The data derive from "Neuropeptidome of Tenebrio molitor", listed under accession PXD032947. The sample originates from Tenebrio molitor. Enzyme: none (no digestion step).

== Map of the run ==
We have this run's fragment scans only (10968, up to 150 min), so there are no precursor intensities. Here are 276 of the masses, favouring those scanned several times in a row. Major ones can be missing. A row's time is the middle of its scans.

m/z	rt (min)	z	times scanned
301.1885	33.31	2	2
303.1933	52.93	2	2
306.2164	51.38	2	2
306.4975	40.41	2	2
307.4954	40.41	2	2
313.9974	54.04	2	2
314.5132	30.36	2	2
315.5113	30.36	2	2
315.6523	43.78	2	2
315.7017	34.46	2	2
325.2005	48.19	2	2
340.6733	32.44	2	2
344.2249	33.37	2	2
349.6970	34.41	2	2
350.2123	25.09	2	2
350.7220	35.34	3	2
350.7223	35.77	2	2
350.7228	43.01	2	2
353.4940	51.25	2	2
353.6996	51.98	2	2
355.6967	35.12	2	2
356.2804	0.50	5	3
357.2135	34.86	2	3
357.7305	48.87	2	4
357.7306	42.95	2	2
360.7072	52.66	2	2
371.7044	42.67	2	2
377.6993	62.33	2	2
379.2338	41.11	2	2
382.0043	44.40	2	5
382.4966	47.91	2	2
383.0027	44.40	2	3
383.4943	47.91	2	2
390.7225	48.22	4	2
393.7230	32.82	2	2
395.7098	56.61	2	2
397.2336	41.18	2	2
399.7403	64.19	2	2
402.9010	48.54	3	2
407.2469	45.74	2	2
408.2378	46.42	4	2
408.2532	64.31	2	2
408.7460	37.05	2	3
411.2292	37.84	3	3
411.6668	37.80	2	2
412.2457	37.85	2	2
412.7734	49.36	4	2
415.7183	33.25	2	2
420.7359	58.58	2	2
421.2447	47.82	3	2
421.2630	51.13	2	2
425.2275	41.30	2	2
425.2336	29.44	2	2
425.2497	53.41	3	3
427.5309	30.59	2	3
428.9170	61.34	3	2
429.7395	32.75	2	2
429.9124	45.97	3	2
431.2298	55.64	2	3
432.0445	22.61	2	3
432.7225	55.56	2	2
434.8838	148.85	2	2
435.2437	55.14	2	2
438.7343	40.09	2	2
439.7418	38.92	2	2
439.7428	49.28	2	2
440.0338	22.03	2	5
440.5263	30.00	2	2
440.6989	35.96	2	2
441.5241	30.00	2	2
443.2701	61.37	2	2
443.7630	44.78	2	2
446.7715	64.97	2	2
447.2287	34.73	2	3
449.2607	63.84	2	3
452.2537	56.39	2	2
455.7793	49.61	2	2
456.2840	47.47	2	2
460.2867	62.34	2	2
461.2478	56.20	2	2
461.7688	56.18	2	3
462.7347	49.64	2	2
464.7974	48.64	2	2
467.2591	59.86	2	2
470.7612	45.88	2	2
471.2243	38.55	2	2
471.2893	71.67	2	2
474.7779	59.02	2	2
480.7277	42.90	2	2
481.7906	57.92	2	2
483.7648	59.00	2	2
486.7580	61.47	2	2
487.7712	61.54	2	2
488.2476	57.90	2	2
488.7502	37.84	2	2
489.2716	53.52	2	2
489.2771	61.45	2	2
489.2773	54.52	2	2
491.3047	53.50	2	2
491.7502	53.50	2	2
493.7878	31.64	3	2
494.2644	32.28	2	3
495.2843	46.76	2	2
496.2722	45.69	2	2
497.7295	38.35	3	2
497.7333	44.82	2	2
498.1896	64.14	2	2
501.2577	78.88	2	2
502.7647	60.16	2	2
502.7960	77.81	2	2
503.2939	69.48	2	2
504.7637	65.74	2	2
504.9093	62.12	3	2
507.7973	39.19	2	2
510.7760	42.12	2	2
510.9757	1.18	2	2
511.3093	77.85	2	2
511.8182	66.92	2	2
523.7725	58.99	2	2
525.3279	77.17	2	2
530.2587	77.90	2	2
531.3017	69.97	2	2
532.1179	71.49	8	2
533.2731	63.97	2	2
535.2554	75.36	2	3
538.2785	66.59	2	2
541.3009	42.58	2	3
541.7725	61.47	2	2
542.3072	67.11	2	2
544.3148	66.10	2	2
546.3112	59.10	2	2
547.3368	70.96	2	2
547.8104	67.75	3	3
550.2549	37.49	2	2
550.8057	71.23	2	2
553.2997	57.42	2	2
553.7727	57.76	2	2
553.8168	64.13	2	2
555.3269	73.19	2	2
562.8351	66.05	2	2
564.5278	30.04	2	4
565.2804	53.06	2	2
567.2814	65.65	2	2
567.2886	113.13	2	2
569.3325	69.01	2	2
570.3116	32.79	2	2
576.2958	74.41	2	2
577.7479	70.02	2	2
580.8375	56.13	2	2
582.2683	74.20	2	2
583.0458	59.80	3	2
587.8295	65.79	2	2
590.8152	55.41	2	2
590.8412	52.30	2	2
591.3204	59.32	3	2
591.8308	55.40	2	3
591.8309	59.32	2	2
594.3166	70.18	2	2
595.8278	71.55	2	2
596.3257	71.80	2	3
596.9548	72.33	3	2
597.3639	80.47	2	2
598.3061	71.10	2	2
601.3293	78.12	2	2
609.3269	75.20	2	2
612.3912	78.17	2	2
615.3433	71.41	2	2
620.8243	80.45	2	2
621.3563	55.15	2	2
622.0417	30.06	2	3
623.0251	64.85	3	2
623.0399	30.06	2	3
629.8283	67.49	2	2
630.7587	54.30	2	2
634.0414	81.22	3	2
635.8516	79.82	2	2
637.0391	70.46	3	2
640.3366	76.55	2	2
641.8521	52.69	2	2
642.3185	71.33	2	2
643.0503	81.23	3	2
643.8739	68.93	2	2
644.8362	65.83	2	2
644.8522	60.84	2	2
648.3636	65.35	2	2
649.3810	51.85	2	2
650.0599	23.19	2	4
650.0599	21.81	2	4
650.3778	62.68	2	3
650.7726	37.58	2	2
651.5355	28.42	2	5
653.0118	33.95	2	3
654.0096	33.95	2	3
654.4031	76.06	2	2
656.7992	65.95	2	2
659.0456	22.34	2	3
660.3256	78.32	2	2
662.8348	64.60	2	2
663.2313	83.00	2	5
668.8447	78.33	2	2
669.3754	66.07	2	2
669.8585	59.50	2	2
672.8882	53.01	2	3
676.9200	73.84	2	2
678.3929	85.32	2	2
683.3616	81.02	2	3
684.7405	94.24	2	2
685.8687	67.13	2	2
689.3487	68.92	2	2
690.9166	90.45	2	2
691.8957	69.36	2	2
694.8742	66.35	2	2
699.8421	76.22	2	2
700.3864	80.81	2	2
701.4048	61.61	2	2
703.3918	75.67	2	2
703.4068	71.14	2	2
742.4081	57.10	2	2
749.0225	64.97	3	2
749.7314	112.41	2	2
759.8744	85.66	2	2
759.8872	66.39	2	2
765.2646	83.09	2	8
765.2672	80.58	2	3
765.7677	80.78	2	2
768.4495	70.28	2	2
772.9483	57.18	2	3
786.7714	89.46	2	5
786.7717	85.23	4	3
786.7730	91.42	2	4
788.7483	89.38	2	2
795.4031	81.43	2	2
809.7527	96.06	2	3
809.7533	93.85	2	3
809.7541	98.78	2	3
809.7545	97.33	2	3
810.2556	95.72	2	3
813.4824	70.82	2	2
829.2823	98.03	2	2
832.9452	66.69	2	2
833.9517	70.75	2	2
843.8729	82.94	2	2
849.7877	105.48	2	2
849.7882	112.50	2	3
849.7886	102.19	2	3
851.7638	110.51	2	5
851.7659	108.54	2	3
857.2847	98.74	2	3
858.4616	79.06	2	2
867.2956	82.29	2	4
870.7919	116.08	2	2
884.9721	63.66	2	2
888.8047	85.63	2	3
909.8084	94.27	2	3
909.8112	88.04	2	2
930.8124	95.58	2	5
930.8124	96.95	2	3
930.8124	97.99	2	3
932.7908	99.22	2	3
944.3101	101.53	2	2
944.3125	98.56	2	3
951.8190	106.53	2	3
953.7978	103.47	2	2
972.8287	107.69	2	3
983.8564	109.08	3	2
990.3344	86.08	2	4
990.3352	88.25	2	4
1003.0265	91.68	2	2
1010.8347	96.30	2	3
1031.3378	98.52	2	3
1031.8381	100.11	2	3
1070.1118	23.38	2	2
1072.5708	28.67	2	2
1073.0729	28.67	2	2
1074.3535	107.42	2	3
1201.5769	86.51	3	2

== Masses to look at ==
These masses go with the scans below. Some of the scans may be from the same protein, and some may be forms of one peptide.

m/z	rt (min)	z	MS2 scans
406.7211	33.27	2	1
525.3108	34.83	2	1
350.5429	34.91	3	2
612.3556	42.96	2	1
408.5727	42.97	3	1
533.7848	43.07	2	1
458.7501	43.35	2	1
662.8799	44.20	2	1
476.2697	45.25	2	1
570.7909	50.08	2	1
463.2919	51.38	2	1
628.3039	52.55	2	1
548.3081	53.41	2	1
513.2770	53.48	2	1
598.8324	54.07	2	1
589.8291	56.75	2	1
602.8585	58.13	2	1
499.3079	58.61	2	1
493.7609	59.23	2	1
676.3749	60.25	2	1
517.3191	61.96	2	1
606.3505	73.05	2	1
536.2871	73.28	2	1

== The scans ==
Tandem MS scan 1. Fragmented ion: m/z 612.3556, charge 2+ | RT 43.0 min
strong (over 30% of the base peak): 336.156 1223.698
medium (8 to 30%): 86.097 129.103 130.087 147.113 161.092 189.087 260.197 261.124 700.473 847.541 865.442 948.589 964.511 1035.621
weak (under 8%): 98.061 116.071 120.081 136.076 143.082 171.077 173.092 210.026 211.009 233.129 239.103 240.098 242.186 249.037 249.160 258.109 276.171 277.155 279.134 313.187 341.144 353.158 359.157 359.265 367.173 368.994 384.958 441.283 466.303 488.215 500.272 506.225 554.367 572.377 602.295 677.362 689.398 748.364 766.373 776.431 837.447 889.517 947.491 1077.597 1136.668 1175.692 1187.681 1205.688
Proposed peptide: STSTFKNVVLK, probability 99%
Fragment ions: 147.113: y1 +K, 260.197: y2 +L, 359.265: y3 +V, 572.377: y5 +NV, 700.473: y6 +K, 847.541: y7 +F, 948.589: y8 +T, 1035.621: y9 +S, 1136.668: y10 +T, 189.087: b2 +ST, 766.373: b7, 865.442: b8 +V, 964.511: b9 +V, 1077.597: b10 +L, 129.103: y1-18, 130.087: y1-17, 242.186: y2-18, 171.077: b2-18, 258.109: b3-18, 359.157: b4-18, 506.225: b5-18, 748.364: b7-18, 947.491: b9-17, 161.092: a2, 837.447: a8, 1223.698: parent, 276.171: internal-FK, 313.187: internal-NVV, 336.156: internal-STF, 441.283: internal-KNVV, 86.097: imm. L/I, 120.081: imm. F

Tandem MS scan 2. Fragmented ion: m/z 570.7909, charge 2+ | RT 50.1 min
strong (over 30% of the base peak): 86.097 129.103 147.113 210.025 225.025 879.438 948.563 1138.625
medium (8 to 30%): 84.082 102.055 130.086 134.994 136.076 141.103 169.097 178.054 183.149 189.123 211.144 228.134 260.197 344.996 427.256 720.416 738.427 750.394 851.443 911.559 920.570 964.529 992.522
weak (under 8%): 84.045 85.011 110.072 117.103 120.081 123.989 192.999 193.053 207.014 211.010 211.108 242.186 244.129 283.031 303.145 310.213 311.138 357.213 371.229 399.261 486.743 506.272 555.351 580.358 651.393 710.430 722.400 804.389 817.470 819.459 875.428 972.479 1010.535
Proposed peptide: PAPATTFAHLD, probability 75%
Fragment ions: 804.389: y7, 875.428: y8 +A, 972.479: y9 +P, 486.743: y9(2+), 169.097: b2 +PA, 141.103: a2, 86.097: imm. L/I, 110.072: imm. H, 120.081: imm. F

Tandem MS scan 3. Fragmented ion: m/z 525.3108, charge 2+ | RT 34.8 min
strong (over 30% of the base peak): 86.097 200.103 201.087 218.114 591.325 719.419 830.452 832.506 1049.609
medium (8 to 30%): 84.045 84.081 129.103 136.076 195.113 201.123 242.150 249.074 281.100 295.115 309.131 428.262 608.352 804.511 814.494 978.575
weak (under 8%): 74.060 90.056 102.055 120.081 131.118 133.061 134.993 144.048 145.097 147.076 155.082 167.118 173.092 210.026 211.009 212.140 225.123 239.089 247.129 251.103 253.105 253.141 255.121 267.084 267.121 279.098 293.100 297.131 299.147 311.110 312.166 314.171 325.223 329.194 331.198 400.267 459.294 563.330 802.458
Proposed peptide: ATRVYKLQA, probability 99%
Fragment ions: 90.056: y1 +A, 218.114: y2 +Q, 331.198: y3 +L, 459.294: y4 +K, 978.575: y8, 173.092: b2 +AT, 329.194: b3 +R, 428.262: b4 +V, 591.325: b5 +Y, 719.419: b6 +K, 832.506: b7 +L, 200.103: y2-18, 201.087: y2-17, 314.171: y3-17, 155.082: b2-18, 312.166: b3-17, 814.494: b7-18, 145.097: a2, 400.267: a4, 563.330: a5, 804.511: a7, 1049.609: parent, 242.150: internal-LQ, 74.060: imm. T, 84.045: imm. Q-17, 84.081: imm. K-17, 86.097: imm. L/I, 136.076: imm. Y

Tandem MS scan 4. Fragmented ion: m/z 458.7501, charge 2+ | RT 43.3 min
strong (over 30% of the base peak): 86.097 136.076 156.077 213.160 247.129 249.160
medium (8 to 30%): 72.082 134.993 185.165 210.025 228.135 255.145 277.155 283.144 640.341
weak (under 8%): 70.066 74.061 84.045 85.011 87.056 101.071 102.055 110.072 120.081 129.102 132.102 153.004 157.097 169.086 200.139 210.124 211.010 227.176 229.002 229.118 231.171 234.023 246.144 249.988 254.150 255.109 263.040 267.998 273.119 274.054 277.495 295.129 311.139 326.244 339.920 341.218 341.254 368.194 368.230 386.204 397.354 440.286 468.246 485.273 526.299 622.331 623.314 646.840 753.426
Proposed peptide: YLNGTLVH, probability 99%
Fragment ions: 156.077: y1 +H, 255.145: y2 +V, 368.230: y3 +L, 526.299: y5 +GT, 640.341: y6 +N, 753.426: y7 +L, 277.155: b2 +YL, 622.331: y6-18, 623.314: y6-17, 249.160: a2, 185.165: internal-LV-28, 200.139: internal-LN-28, 213.160: internal-LV, 228.135: internal-LN, 255.109: internal-NGT-18, 273.119: internal-NGT, 386.204: internal-LNGT, 72.082: imm. V, 74.061: imm. T, 86.097: imm. L/I, 87.056: imm. N, 110.072: imm. H, 136.076: imm. Y

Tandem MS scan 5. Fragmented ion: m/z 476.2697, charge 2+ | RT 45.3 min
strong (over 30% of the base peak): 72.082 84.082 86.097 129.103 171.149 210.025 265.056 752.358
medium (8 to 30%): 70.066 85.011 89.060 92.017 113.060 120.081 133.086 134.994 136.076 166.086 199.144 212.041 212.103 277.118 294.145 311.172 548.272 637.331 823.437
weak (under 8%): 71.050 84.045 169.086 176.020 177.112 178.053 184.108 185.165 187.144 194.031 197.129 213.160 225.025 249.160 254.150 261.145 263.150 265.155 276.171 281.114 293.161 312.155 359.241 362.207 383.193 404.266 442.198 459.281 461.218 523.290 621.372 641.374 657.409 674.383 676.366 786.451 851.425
Proposed peptide: KFKPGVEF, probability 99%
Fragment ions: 166.086: y1 +F, 548.272: y5, 676.366: y6 +K, 823.437: y7 +F, 276.171: b2 +KF, 404.266: b3 +K, 657.409: b6 +PGV, 786.451: b7 +E, 277.118: y2-18, 254.150: internal-PGV, 383.193: internal-PGVE, 70.066: imm. P, 72.082: imm. V, 84.045: imm. E-18, 84.082: imm. K-17, 120.081: imm. F

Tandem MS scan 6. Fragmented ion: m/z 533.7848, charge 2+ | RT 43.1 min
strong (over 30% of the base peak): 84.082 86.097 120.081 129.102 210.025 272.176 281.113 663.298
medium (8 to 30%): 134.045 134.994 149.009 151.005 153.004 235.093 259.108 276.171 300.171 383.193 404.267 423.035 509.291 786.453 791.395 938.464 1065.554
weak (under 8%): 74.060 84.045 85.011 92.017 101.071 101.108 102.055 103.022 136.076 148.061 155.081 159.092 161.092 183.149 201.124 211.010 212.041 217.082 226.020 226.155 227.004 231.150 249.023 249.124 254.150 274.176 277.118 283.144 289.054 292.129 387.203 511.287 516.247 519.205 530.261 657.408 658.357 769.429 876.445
Relative to scan 5, this peptide measures about 115.03 Da heavier. The peaks in common include that scan's b2, b3, b6 and b7. Moved by the same mass: scan 5's y1 to 281.113 (y2 here), y5 to 663.298 (y6 here), y6 to 791.395 (y7 here), y7 to 938.464 (y8 here).
Proposed peptide: KFKPGVEFD, probability 99%
Fragment ions: 134.045: y1 +D, 281.113: y2 +F, 663.298: y6, 791.395: y7 +K, 938.464: y8 +F, 276.171: b2 +KF, 404.267: b3 +K, 657.408: b6 +PGV, 786.453: b7 +E, 769.429: b7-17, 101.108: a1, 254.150: internal-PGV, 383.193: internal-PGVE, 530.261: internal-PGVEF, 84.045: imm. E-18, 84.082: imm. K-17, 102.055: imm. E, 120.081: imm. F

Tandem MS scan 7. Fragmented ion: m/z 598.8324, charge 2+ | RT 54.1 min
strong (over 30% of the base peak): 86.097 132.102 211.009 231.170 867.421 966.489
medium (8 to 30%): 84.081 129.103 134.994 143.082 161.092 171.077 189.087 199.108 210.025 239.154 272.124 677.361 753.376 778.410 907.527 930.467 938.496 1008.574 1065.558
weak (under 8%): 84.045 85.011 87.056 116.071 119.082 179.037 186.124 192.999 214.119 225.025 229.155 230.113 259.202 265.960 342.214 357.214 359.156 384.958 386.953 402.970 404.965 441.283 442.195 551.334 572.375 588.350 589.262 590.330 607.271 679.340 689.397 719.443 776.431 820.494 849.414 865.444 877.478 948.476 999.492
Proposed peptide: TSTSTFKNVVL, probability 99%
Fragment ions: 132.102: y1 +L, 231.170: y2 +V, 572.375: y5 +KNV, 719.443: y6 +F, 820.494: y7 +T, 907.527: y8 +S, 1008.574: y9 +T, 189.087: b2 +TS, 753.376: b7, 867.421: b8 +N, 966.489: b9 +V, 1065.558: b10 +V, 171.077: b2-18, 272.124: b3-18, 359.156: b4-18, 607.271: b6-18, 849.414: b8-18, 948.476: b9-18, 161.092: a2, 938.496: a9, 186.124: internal-NV-28, 214.119: internal-NV, 342.214: internal-KNV, 441.283: internal-KNVV, 84.081: imm. K-17, 86.097: imm. L/I, 87.056: imm. N

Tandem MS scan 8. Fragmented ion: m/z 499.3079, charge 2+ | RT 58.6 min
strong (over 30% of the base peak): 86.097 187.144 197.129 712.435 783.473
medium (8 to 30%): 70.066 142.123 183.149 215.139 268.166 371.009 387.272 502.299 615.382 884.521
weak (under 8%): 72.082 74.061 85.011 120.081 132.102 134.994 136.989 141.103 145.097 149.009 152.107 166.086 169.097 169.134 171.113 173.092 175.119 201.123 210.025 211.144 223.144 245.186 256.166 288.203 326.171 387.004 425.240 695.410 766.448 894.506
Proposed peptide: ITAPIDVLR, probability 99%
Fragment ions: 175.119: y1 +R, 288.203: y2 +L, 387.272: y3 +V, 502.299: y4 +D, 615.382: y5 +I, 712.435: y6 +P, 783.473: y7 +A, 884.521: y8 +T, 215.139: b2 +IT, 695.410: y6-17, 766.448: y7-17, 197.129: b2-18, 268.166: b3-18, 187.144: a2, 141.103: internal-AP-28, 145.097: internal-TA-28, 169.097: internal-AP, 173.092: internal-TA, 183.149: internal-PI-28, 211.144: internal-PI, 326.171: internal-PID, 425.240: internal-PIDV, 70.066: imm. P, 72.082: imm. V, 74.061: imm. T, 86.097: imm. L/I

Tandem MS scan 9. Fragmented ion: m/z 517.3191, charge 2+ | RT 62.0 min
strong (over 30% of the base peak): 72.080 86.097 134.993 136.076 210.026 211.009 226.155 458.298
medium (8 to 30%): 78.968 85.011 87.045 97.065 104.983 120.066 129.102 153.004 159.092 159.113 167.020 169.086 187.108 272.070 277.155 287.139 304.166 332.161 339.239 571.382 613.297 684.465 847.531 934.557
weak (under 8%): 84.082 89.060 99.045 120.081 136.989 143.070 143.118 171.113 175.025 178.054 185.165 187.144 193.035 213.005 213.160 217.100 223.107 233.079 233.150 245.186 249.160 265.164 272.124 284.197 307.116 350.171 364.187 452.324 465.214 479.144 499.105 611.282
Proposed peptide: VSYLLPKLT, probability 99%
Fragment ions: 120.066: y1 +T, 233.150: y2 +L, 458.298: y4 +PK, 571.382: y5 +L, 684.465: y6 +L, 847.531: y7 +Y, 934.557: y8 +S, 187.108: b2 +VS, 350.171: b3 +Y, 332.161: b3-18, 159.113: a2, 226.155: internal-PK, 249.160: internal-YL-28, 277.155: internal-YL, 339.239: internal-LPK, 364.187: internal-SYL, 452.324: internal-LLPK, 72.080: imm. V, 84.082: imm. K-17, 86.097: imm. L/I, 136.076: imm. Y

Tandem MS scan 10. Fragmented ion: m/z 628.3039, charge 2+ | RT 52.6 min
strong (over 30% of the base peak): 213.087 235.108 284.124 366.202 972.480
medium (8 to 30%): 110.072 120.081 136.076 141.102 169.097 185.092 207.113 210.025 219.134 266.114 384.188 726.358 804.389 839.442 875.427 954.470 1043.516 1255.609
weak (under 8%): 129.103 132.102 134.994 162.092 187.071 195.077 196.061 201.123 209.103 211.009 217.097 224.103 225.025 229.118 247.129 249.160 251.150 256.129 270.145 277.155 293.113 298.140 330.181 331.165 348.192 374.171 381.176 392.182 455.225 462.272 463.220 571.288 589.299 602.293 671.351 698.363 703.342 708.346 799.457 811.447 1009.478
Proposed peptide: DPAPATTFAHLD, probability 99%
Fragment ions: 247.129: y2 +LD, 384.188: y3 +H, 455.225: y4 +A, 602.293: y5 +F, 703.342: y6 +T, 804.389: y7 +T, 875.427: y8 +A, 972.480: y9 +P, 1043.516: y10 +A, 213.087: b2 +DP, 284.124: b3 +A, 381.176: b4 +P, 1009.478: b10, 229.118: y2-18, 954.470: y9-18, 195.077: b2-18, 266.114: b3-18, 185.092: a2, 256.129: a3, 141.102: internal-PA-28, 169.097: internal-PA, 209.103: internal-AH, 251.150: internal-HL, 270.145: internal-PAT, 589.299: internal-PATTFA, 110.072: imm. H, 120.081: imm. F

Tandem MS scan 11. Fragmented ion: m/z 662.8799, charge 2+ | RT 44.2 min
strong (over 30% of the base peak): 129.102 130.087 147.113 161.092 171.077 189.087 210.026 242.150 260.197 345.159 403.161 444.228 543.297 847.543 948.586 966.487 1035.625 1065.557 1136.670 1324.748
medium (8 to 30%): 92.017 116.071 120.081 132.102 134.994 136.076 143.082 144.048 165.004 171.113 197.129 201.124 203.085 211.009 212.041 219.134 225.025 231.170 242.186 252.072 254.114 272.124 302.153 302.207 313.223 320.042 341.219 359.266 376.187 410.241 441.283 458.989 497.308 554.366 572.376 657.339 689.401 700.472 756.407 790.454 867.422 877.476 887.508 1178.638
Compared with scan 1, the neutral mass is about 101.05 Da heavier. Shared peaks include that scan's y2, y3, y5, y6, y7, y8, y9 and y10. Shifted by that mass: that scan's b7 to 867.422 (b8 here), b8 to 966.487 (b9 here), b9 to 1065.557 (b10 here), b10 to 1178.638 (b11 here).
Proposed peptide: TSTSTFKNVVLK, probability 99%
Fragment ions: 147.113: y1 +K, 260.197: y2 +L, 359.266: y3 +V, 572.376: y5 +NV, 700.472: y6 +K, 847.543: y7 +F, 948.586: y8 +T, 1035.625: y9 +S, 1136.670: y10 +T, 189.087: b2 +TS, 867.422: b8, 966.487: b9 +V, 1065.557: b10 +V, 1178.638: b11 +L, 129.102: y1-18, 130.087: y1-17, 242.186: y2-18, 171.077: b2-18, 272.124: b3-18, 161.092: a2, 1324.748: parent, 441.283: internal-KNVV, 120.081: imm. F

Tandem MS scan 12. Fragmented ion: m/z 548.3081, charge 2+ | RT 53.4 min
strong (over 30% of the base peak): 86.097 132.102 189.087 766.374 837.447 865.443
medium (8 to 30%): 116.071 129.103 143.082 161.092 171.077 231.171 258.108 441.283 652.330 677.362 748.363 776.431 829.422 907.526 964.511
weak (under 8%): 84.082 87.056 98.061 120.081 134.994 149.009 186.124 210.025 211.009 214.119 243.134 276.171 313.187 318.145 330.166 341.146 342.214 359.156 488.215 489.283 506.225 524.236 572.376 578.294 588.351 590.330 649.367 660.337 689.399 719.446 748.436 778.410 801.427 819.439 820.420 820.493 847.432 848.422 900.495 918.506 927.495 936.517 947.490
Against scan 7, this peptide measures about 101.05 Da lighter. Recurring here: that scan's y1, y2, y5, y6, y7 and y8. Moved by the same mass: that scan's b7 to 652.330 (b6 here), b8 to 766.374 (b7 here), b9 to 865.443 (b8 here), b10 to 964.511 (b9 here).
Proposed peptide: STSTFKNVVL, probability 99%
Fragment ions: 132.102: y1 +L, 231.171: y2 +V, 572.376: y5 +KNV, 719.446: y6 +F, 820.493: y7 +T, 907.526: y8 +S, 189.087: b2 +ST, 524.236: b5 +STF, 652.330: b6 +K, 766.374: b7 +N, 865.443: b8 +V, 964.511: b9 +V, 171.077: b2-18, 258.108: b3-18, 359.156: b4-18, 506.225: b5-18, 748.363: b7-18, 847.432: b8-18, 848.422: b8-17, 947.490: b9-17, 161.092: a2, 837.447: a8, 936.517: a9, 186.124: internal-NV-28, 214.119: internal-NV, 276.171: internal-FK, 313.187: internal-NVV, 342.214: internal-KNV, 441.283: internal-KNVV, 489.283: internal-FKNV, 84.082: imm. K-17, 86.097: imm. L/I, 87.056: imm. N, 120.081: imm. F

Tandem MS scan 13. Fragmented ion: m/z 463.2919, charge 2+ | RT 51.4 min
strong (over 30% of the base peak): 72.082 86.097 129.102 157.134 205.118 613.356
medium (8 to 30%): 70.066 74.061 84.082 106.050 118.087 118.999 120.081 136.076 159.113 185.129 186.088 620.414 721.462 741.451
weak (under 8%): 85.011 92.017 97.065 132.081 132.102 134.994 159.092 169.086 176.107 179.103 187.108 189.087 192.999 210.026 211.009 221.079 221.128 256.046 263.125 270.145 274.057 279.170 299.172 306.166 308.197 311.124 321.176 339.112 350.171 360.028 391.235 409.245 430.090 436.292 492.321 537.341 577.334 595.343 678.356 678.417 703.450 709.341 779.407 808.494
Proposed peptide: ALKPPLTSV, probability 99%
Fragment ions: 118.087: y1 +V, 205.118: y2 +S, 306.166: y3 +T, 613.356: y6 +PPL, 741.451: y7 +K, 185.129: b2 +AL, 620.414: b6, 721.462: b7 +T, 808.494: b8 +S, 187.108: y2-18, 595.343: y6-18, 703.450: b7-18, 157.134: a2, 189.087: internal-TS, 308.197: internal-PPL, 409.245: internal-PPLT, 436.292: internal-LKPP, 70.066: imm. P, 72.082: imm. V, 74.061: imm. T, 84.082: imm. K-17, 86.097: imm. L/I

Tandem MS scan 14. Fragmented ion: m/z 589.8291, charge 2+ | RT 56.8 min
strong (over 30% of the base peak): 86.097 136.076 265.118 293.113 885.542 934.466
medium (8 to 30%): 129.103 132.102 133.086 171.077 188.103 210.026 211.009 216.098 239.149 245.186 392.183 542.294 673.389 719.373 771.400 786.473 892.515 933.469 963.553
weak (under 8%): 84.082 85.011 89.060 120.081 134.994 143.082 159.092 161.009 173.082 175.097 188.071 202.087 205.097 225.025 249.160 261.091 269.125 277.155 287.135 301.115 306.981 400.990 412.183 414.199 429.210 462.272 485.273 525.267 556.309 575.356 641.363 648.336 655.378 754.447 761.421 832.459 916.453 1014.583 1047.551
Proposed peptide: NTAGEKVAYLL, probability 98%
Fragment ions: 132.102: y1 +L, 245.186: y2 +L, 892.515: y8, 963.553: y9 +A, 216.098: b2 +NT, 287.135: b3 +A, 771.400: b8, 934.466: b9 +Y, 1047.551: b10 +L, 269.125: b3-18, 916.453: b9-18, 188.103: a2, 249.160: internal-YL-28, 277.155: internal-YL, 462.272: internal-KVAY, 84.082: imm. K-17, 86.097: imm. L/I, 136.076: imm. Y

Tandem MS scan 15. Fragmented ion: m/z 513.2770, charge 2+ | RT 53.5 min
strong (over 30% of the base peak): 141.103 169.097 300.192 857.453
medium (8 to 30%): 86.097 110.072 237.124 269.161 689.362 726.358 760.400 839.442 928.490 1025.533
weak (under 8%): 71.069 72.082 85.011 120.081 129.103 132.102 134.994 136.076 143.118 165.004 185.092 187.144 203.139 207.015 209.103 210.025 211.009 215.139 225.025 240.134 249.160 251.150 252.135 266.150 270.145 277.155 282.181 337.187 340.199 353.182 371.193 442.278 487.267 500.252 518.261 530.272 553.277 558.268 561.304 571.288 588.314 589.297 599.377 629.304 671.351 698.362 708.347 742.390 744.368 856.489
Proposed peptide: PAPATTFAHL, probability 99%
Fragment ions: 132.102: y1 +L, 269.161: y2 +H, 340.199: y3 +A, 487.267: y4 +F, 588.314: y5 +T, 689.362: y6 +T, 760.400: y7 +A, 857.453: y8 +P, 928.490: y9 +A, 169.097: b2 +PA, 266.150: b3 +P, 337.187: b4 +A, 251.150: y2-18, 671.351: y6-18, 742.390: y7-18, 839.442: y8-18, 141.103: a2, 209.103: internal-AH, 240.134: internal-APA, 252.135: internal-PAT-18, 270.145: internal-PAT, 371.193: internal-PATT, 518.261: internal-PATTF, 589.297: internal-PATTFA, 86.097: imm. L/I, 110.072: imm. H, 120.081: imm. F

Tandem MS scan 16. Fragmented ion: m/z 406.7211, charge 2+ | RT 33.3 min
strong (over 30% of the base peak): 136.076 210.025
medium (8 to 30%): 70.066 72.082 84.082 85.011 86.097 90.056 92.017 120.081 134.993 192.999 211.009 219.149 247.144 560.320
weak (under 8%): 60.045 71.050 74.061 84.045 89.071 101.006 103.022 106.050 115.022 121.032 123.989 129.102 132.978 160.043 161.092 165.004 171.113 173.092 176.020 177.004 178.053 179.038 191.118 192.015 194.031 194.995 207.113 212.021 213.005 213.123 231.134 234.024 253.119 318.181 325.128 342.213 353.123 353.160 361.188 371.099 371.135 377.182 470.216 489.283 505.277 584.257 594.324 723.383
Proposed peptide: FAKAAAYA, probability 95%
Fragment ions: 90.056: y1 +A, 253.119: y2 +Y, 594.324: y6, 489.283: b5, 560.320: b6 +A, 723.383: b7 +Y, 377.182: y4-18, 191.118: a2, 342.213: internal-AKAA, 84.082: imm. K-17, 120.081: imm. F, 136.076: imm. Y

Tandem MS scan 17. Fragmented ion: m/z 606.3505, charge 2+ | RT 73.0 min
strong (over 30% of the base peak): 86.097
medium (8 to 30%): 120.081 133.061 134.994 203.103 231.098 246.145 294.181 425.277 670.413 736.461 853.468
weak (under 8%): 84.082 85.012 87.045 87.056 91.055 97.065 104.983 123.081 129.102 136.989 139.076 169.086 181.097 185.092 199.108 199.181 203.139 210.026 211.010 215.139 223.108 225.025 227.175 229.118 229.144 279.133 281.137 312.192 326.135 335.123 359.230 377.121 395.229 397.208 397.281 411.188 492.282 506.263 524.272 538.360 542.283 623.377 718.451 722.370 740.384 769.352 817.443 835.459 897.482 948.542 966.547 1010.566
Proposed peptide: TEPTLPTILLN, probability 99%
Fragment ions: 133.061: y1 +N, 246.145: y2 +L, 359.230: y3 +L, 670.413: y6 +PTI, 231.098: b2 +TE, 542.283: b5 +PTL, 740.384: b7 +PT, 853.468: b8 +I, 966.547: b9 +L, 229.118: y2-17, 411.188: b4-18, 524.272: b5-18, 722.370: b7-18, 835.459: b8-18, 948.542: b9-18, 203.103: a2, 181.097: internal-PT-18, 199.108: internal-PT, 199.181: internal-IL-28, 215.139: internal-TL, 227.175: internal-IL, 294.181: internal-PTL-18, 312.192: internal-PTL, 425.277: internal-LPTI, 538.360: internal-PTILL, 623.377: internal-PTLPTI, 86.097: imm. L/I, 87.056: imm. N

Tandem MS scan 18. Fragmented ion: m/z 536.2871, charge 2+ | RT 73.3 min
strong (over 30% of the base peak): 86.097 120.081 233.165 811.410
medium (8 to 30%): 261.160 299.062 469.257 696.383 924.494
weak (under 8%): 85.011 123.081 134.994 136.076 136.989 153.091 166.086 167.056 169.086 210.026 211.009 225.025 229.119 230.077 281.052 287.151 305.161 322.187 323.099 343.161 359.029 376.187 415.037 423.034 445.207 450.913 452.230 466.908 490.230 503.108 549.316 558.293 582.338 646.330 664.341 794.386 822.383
Proposed peptide: FIDNIFRF, probability 99%
Fragment ions: 166.086: y1 +F, 322.187: y2 +R, 469.257: y3 +F, 582.338: y4 +I, 696.383: y5 +N, 811.410: y6 +D, 924.494: y7 +I, 261.160: b2 +FI, 376.187: b3 +D, 490.230: b4 +N, 305.161: y2-17, 452.230: y3-17, 794.386: y6-17, 233.165: a2, 229.119: internal-ID, 230.077: internal-DN, 343.161: internal-IDN, 86.097: imm. L/I, 120.081: imm. F

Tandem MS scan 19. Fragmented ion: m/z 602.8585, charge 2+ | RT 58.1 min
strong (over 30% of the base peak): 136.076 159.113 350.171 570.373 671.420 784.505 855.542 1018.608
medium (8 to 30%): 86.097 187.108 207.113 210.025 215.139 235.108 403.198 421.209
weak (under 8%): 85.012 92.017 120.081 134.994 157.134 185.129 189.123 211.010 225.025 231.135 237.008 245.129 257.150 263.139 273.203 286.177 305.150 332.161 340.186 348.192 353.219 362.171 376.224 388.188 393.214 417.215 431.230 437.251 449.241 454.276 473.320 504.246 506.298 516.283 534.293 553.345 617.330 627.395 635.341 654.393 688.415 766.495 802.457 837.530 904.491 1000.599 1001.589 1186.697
Proposed peptide: SVYALTPSLRV-(amid), probability 99%
Fragment ions: 273.203: y2 +RV-(amid), 473.320: y4 +SL, 570.373: y5 +P, 671.420: y6 +T, 784.505: y7 +L, 855.542: y8 +A, 1018.608: y9 +Y, 187.108: b2 +SV, 350.171: b3 +Y, 421.209: b4 +A, 534.293: b5 +L, 635.341: b6 +T, 553.345: y5-17, 654.393: y6-17, 766.495: y7-18, 837.530: y8-18, 1000.599: y9-18, 332.161: b3-18, 403.198: b4-18, 516.283: b5-18, 617.330: b6-18, 159.113: a2, 393.214: a4, 506.298: a5, 157.134: internal-AL-28, 185.129: internal-AL, 207.113: internal-YA-28, 215.139: internal-LT, 235.108: internal-YA, 263.139: internal-VY, 286.177: internal-ALT, 348.192: internal-YAL, 449.241: internal-YALT, 454.276: internal-PSLR, 86.097: imm. L/I, 136.076: imm. Y

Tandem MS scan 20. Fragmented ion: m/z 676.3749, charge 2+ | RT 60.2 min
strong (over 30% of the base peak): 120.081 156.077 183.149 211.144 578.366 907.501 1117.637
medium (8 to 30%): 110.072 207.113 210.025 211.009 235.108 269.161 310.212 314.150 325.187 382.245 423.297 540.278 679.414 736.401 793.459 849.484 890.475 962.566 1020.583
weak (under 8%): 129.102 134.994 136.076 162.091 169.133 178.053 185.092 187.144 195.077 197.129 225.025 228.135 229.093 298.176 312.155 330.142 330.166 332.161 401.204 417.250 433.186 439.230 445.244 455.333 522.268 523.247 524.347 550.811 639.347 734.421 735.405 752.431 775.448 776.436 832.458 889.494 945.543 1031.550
Proposed peptide: FSPINNTPVLLH, probability 99%
Fragment ions: 156.077: y1 +H, 269.161: y2 +L, 382.245: y3 +L, 578.366: y5 +PV, 679.414: y6 +T, 793.459: y7 +N, 907.501: y8 +N, 1020.583: y9 +I, 1117.637: y10 +P, 235.108: b2 +FS, 332.161: b3 +P, 445.244: b4 +I, 775.448: y7-18, 776.436: y7-17, 889.494: y8-18, 890.475: y8-17, 550.811: y10-17(2+), 314.150: b3-18, 207.113: a2, 417.250: a4, 169.133: internal-PV-28, 183.149: internal-PI-28, 185.092: internal-SP, 197.129: internal-PV, 211.144: internal-PI, 228.135: internal-IN, 229.093: internal-NN, 298.176: internal-SPI, 310.212: internal-PVL, 325.187: internal-PIN, 330.142: internal-NNT, 423.297: internal-PVLL, 439.230: internal-PINN, 540.278: internal-PINNT, 110.072: imm. H, 120.081: imm. F

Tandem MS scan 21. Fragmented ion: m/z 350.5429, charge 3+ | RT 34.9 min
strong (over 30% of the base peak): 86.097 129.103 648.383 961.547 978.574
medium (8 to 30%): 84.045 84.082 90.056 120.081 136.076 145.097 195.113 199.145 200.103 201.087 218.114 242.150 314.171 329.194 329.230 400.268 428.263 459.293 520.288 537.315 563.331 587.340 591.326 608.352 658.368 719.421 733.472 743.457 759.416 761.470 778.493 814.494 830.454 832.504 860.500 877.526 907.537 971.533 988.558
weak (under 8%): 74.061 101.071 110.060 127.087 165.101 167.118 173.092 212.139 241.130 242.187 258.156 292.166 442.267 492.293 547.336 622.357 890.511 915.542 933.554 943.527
The same neutral mass as scan 3, in a different charge state and at about the same time. Recurring here: scan 3's b4, b5, b6, b7, y1, y2, y4 and y8.
Proposed peptide: ATRVYKLQA, probability 99%
Fragment ions: 90.056: y1 +A, 218.114: y2 +Q, 459.293: y4 +KL, 622.357: y5 +Y, 877.526: y7 +RV, 978.574: y8 +T, 173.092: b2 +AT, 329.194: b3 +R, 165.101: b3(2+), 428.263: b4 +V, 591.326: b5 +Y, 719.421: b6 +K, 832.504: b7 +L, 200.103: y2-18, 201.087: y2-17, 314.171: y3-17, 442.267: y4-17, 860.500: y7-17, 961.547: y8-17, 814.494: b7-18, 145.097: a2, 400.268: a4, 563.331: a5, 242.150: internal-LQ, 242.187: internal-KL, 258.156: internal-TR, 292.166: internal-YK, 520.288: internal-TRVY, 547.336: internal-RVYK, 74.061: imm. T, 84.045: imm. Q-17, 84.082: imm. K-17, 86.097: imm. L/I, 101.071: imm. Q, 136.076: imm. Y

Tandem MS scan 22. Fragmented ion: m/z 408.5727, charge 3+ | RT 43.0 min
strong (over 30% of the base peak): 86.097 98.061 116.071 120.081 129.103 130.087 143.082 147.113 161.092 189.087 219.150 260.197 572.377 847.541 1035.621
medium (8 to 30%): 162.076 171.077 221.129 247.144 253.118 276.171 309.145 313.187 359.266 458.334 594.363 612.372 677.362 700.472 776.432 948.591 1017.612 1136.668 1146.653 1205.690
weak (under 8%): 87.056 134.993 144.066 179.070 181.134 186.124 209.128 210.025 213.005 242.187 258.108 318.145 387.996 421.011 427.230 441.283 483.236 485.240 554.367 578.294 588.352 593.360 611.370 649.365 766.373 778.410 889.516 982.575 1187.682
The same neutral mass as scan 1, at another charge and at about the same time. The peaks in common include that scan's y2, y3, y5, y6, y7, y8, y9 and y10.
Proposed peptide: STSTFKNVVLK, probability 99%
Fragment ions: 147.113: y1 +K, 260.197: y2 +L, 359.266: y3 +V, 458.334: y4 +V, 572.377: y5 +N, 700.472: y6 +K, 847.541: y7 +F, 948.591: y8 +T, 1035.621: y9 +S, 1136.668: y10 +T, 189.087: b2 +ST, 766.373: b7, 129.103: y1-18, 130.087: y1-17, 242.187: y2-18, 1017.612: y9-18, 171.077: b2-18, 258.108: b3-18, 161.092: a2, 276.171: internal-FK, 313.187: internal-NVV, 441.283: internal-KNVV, 86.097: imm. L/I, 87.056: imm. N, 120.081: imm. F

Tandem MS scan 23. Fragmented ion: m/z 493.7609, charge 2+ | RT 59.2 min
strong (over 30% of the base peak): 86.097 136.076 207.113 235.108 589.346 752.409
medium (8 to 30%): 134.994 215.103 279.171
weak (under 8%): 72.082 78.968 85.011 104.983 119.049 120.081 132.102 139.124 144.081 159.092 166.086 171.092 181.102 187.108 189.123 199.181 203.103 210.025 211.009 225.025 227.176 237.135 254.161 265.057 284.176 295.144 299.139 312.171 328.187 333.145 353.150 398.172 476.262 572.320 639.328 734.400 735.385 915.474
Proposed peptide: AYYPRFGL, probability 95%
Fragment ions: 132.102: y1 +L, 189.123: y2 +G, 589.346: y5 +PRF, 752.409: y6 +Y, 915.474: y7 +Y, 235.108: b2 +AY, 398.172: b3 +Y, 572.320: y5-17, 735.385: y6-17, 207.113: a2, 254.161: internal-PR, 86.097: imm. L/I, 120.081: imm. F, 136.076: imm. Y

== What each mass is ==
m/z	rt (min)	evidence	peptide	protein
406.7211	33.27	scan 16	FAKAAAYA	Dihydrolipoyllysine-residue succinyltransferase component of 2-oxoglutarate dehydrogenase complex, mitochondrial (A0A8J6LBA9)
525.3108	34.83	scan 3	ATRVYKLQA	Fatty acid-binding protein, muscle (A0A8J6HDJ3)
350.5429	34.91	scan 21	ATRVYKLQA	Fatty acid-binding protein, muscle (A0A8J6HDJ3)
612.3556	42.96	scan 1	STSTFKNVVLK	Fatty acid-binding protein, muscle (A0A8J6HDJ3)
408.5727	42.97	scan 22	STSTFKNVVLK	Fatty acid-binding protein, muscle (A0A8J6HDJ3)
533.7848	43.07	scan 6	KFKPGVEFD	Fatty acid-binding protein, muscle (A0A8J6HDJ3)
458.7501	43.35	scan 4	YLNGTLVH	C2H2-type domain-containing protein (A0A8J6HCI4)
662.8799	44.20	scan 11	TSTSTFKNVVLK	Fatty acid-binding protein, muscle (A0A8J6HDJ3)
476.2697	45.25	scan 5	KFKPGVEF	Fatty acid-binding protein, muscle (A0A8J6HDJ3)
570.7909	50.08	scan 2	PAPATTFAHLD (uncertain)	ATP synthase subunit beta (A0A8J6HHL0), if the peptide is right
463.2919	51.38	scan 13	ALKPPLTSV	Gamma-interferon-inducible lysosomal thiol reductase (A0A8J6HD34)
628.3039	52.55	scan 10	DPAPATTFAHLD	ATP synthase subunit beta (A0A8J6HHL0)
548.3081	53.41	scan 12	STSTFKNVVL	Fatty acid-binding protein, muscle (A0A8J6HDJ3)
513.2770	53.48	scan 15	PAPATTFAHL	ATP synthase subunit beta (A0A8J6HHL0)
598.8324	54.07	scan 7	TSTSTFKNVVL	Fatty acid-binding protein, muscle (A0A8J6HDJ3)
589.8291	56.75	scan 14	NTAGEKVAYLL	N-acyl-aliphatic-L-amino acid amidohydrolase (A0A8J6H5G1)
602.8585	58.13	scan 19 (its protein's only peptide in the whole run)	SVYALTPSLRV-(amid)	Major facilitator superfamily (MFS) profile domain-containing protein (A0A8J6HCW9) (rests on one peptide)
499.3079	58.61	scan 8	ITAPIDVLR	Corticotropin-releasing factor-like diuretic hormone (A0A977SQB1)
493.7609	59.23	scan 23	AYYPRFGL	Periplaneta neuropeptide-like (A0A977SQ94)
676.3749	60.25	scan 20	FSPINNTPVLLH	N-acyl-aliphatic-L-amino acid amidohydrolase (A0A8J6H5G1)
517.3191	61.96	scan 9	VSYLLPKLT	Corticotropin-releasing factor-like diuretic hormone (A0A977SQB1)
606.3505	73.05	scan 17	TEPTLPTILLN	N-acyl-aliphatic-L-amino acid amidohydrolase (A0A8J6H5G1)
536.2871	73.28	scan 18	FIDNIFRF	ATP synthase subunit beta (A0A8J6HHL0)

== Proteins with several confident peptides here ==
- Scans 1, 3, 5, 6, 7, 11, 12, 21 and 22: 7 peptides of Fatty acid-binding protein, muscle (GEV33_010106, A0A8J6HDJ3). These scans cover residues 55-74 and 129-137 of its 137 residues.
- Scans 8 and 9: 2 peptides of Corticotropin-releasing factor-like diuretic hormone (A0A977SQB1). These scans cover residues 39-47 and 94-102 of its 125 residues.
- Scans 10, 15 and 18: 3 peptides of ATP synthase subunit beta (GEV33_008295, A0A8J6HHL0). These scans cover residues 88-95 and 153-164 of its 312 residues. Scan 2 may belong here too.
- Scans 14, 17 and 20: 3 peptides of N-acyl-aliphatic-L-amino acid amidohydrolase (GEV33_014350, A0A8J6H5G1). These scans cover residues 74-84, 525-535 and 1022-1033 of its 1519 residues.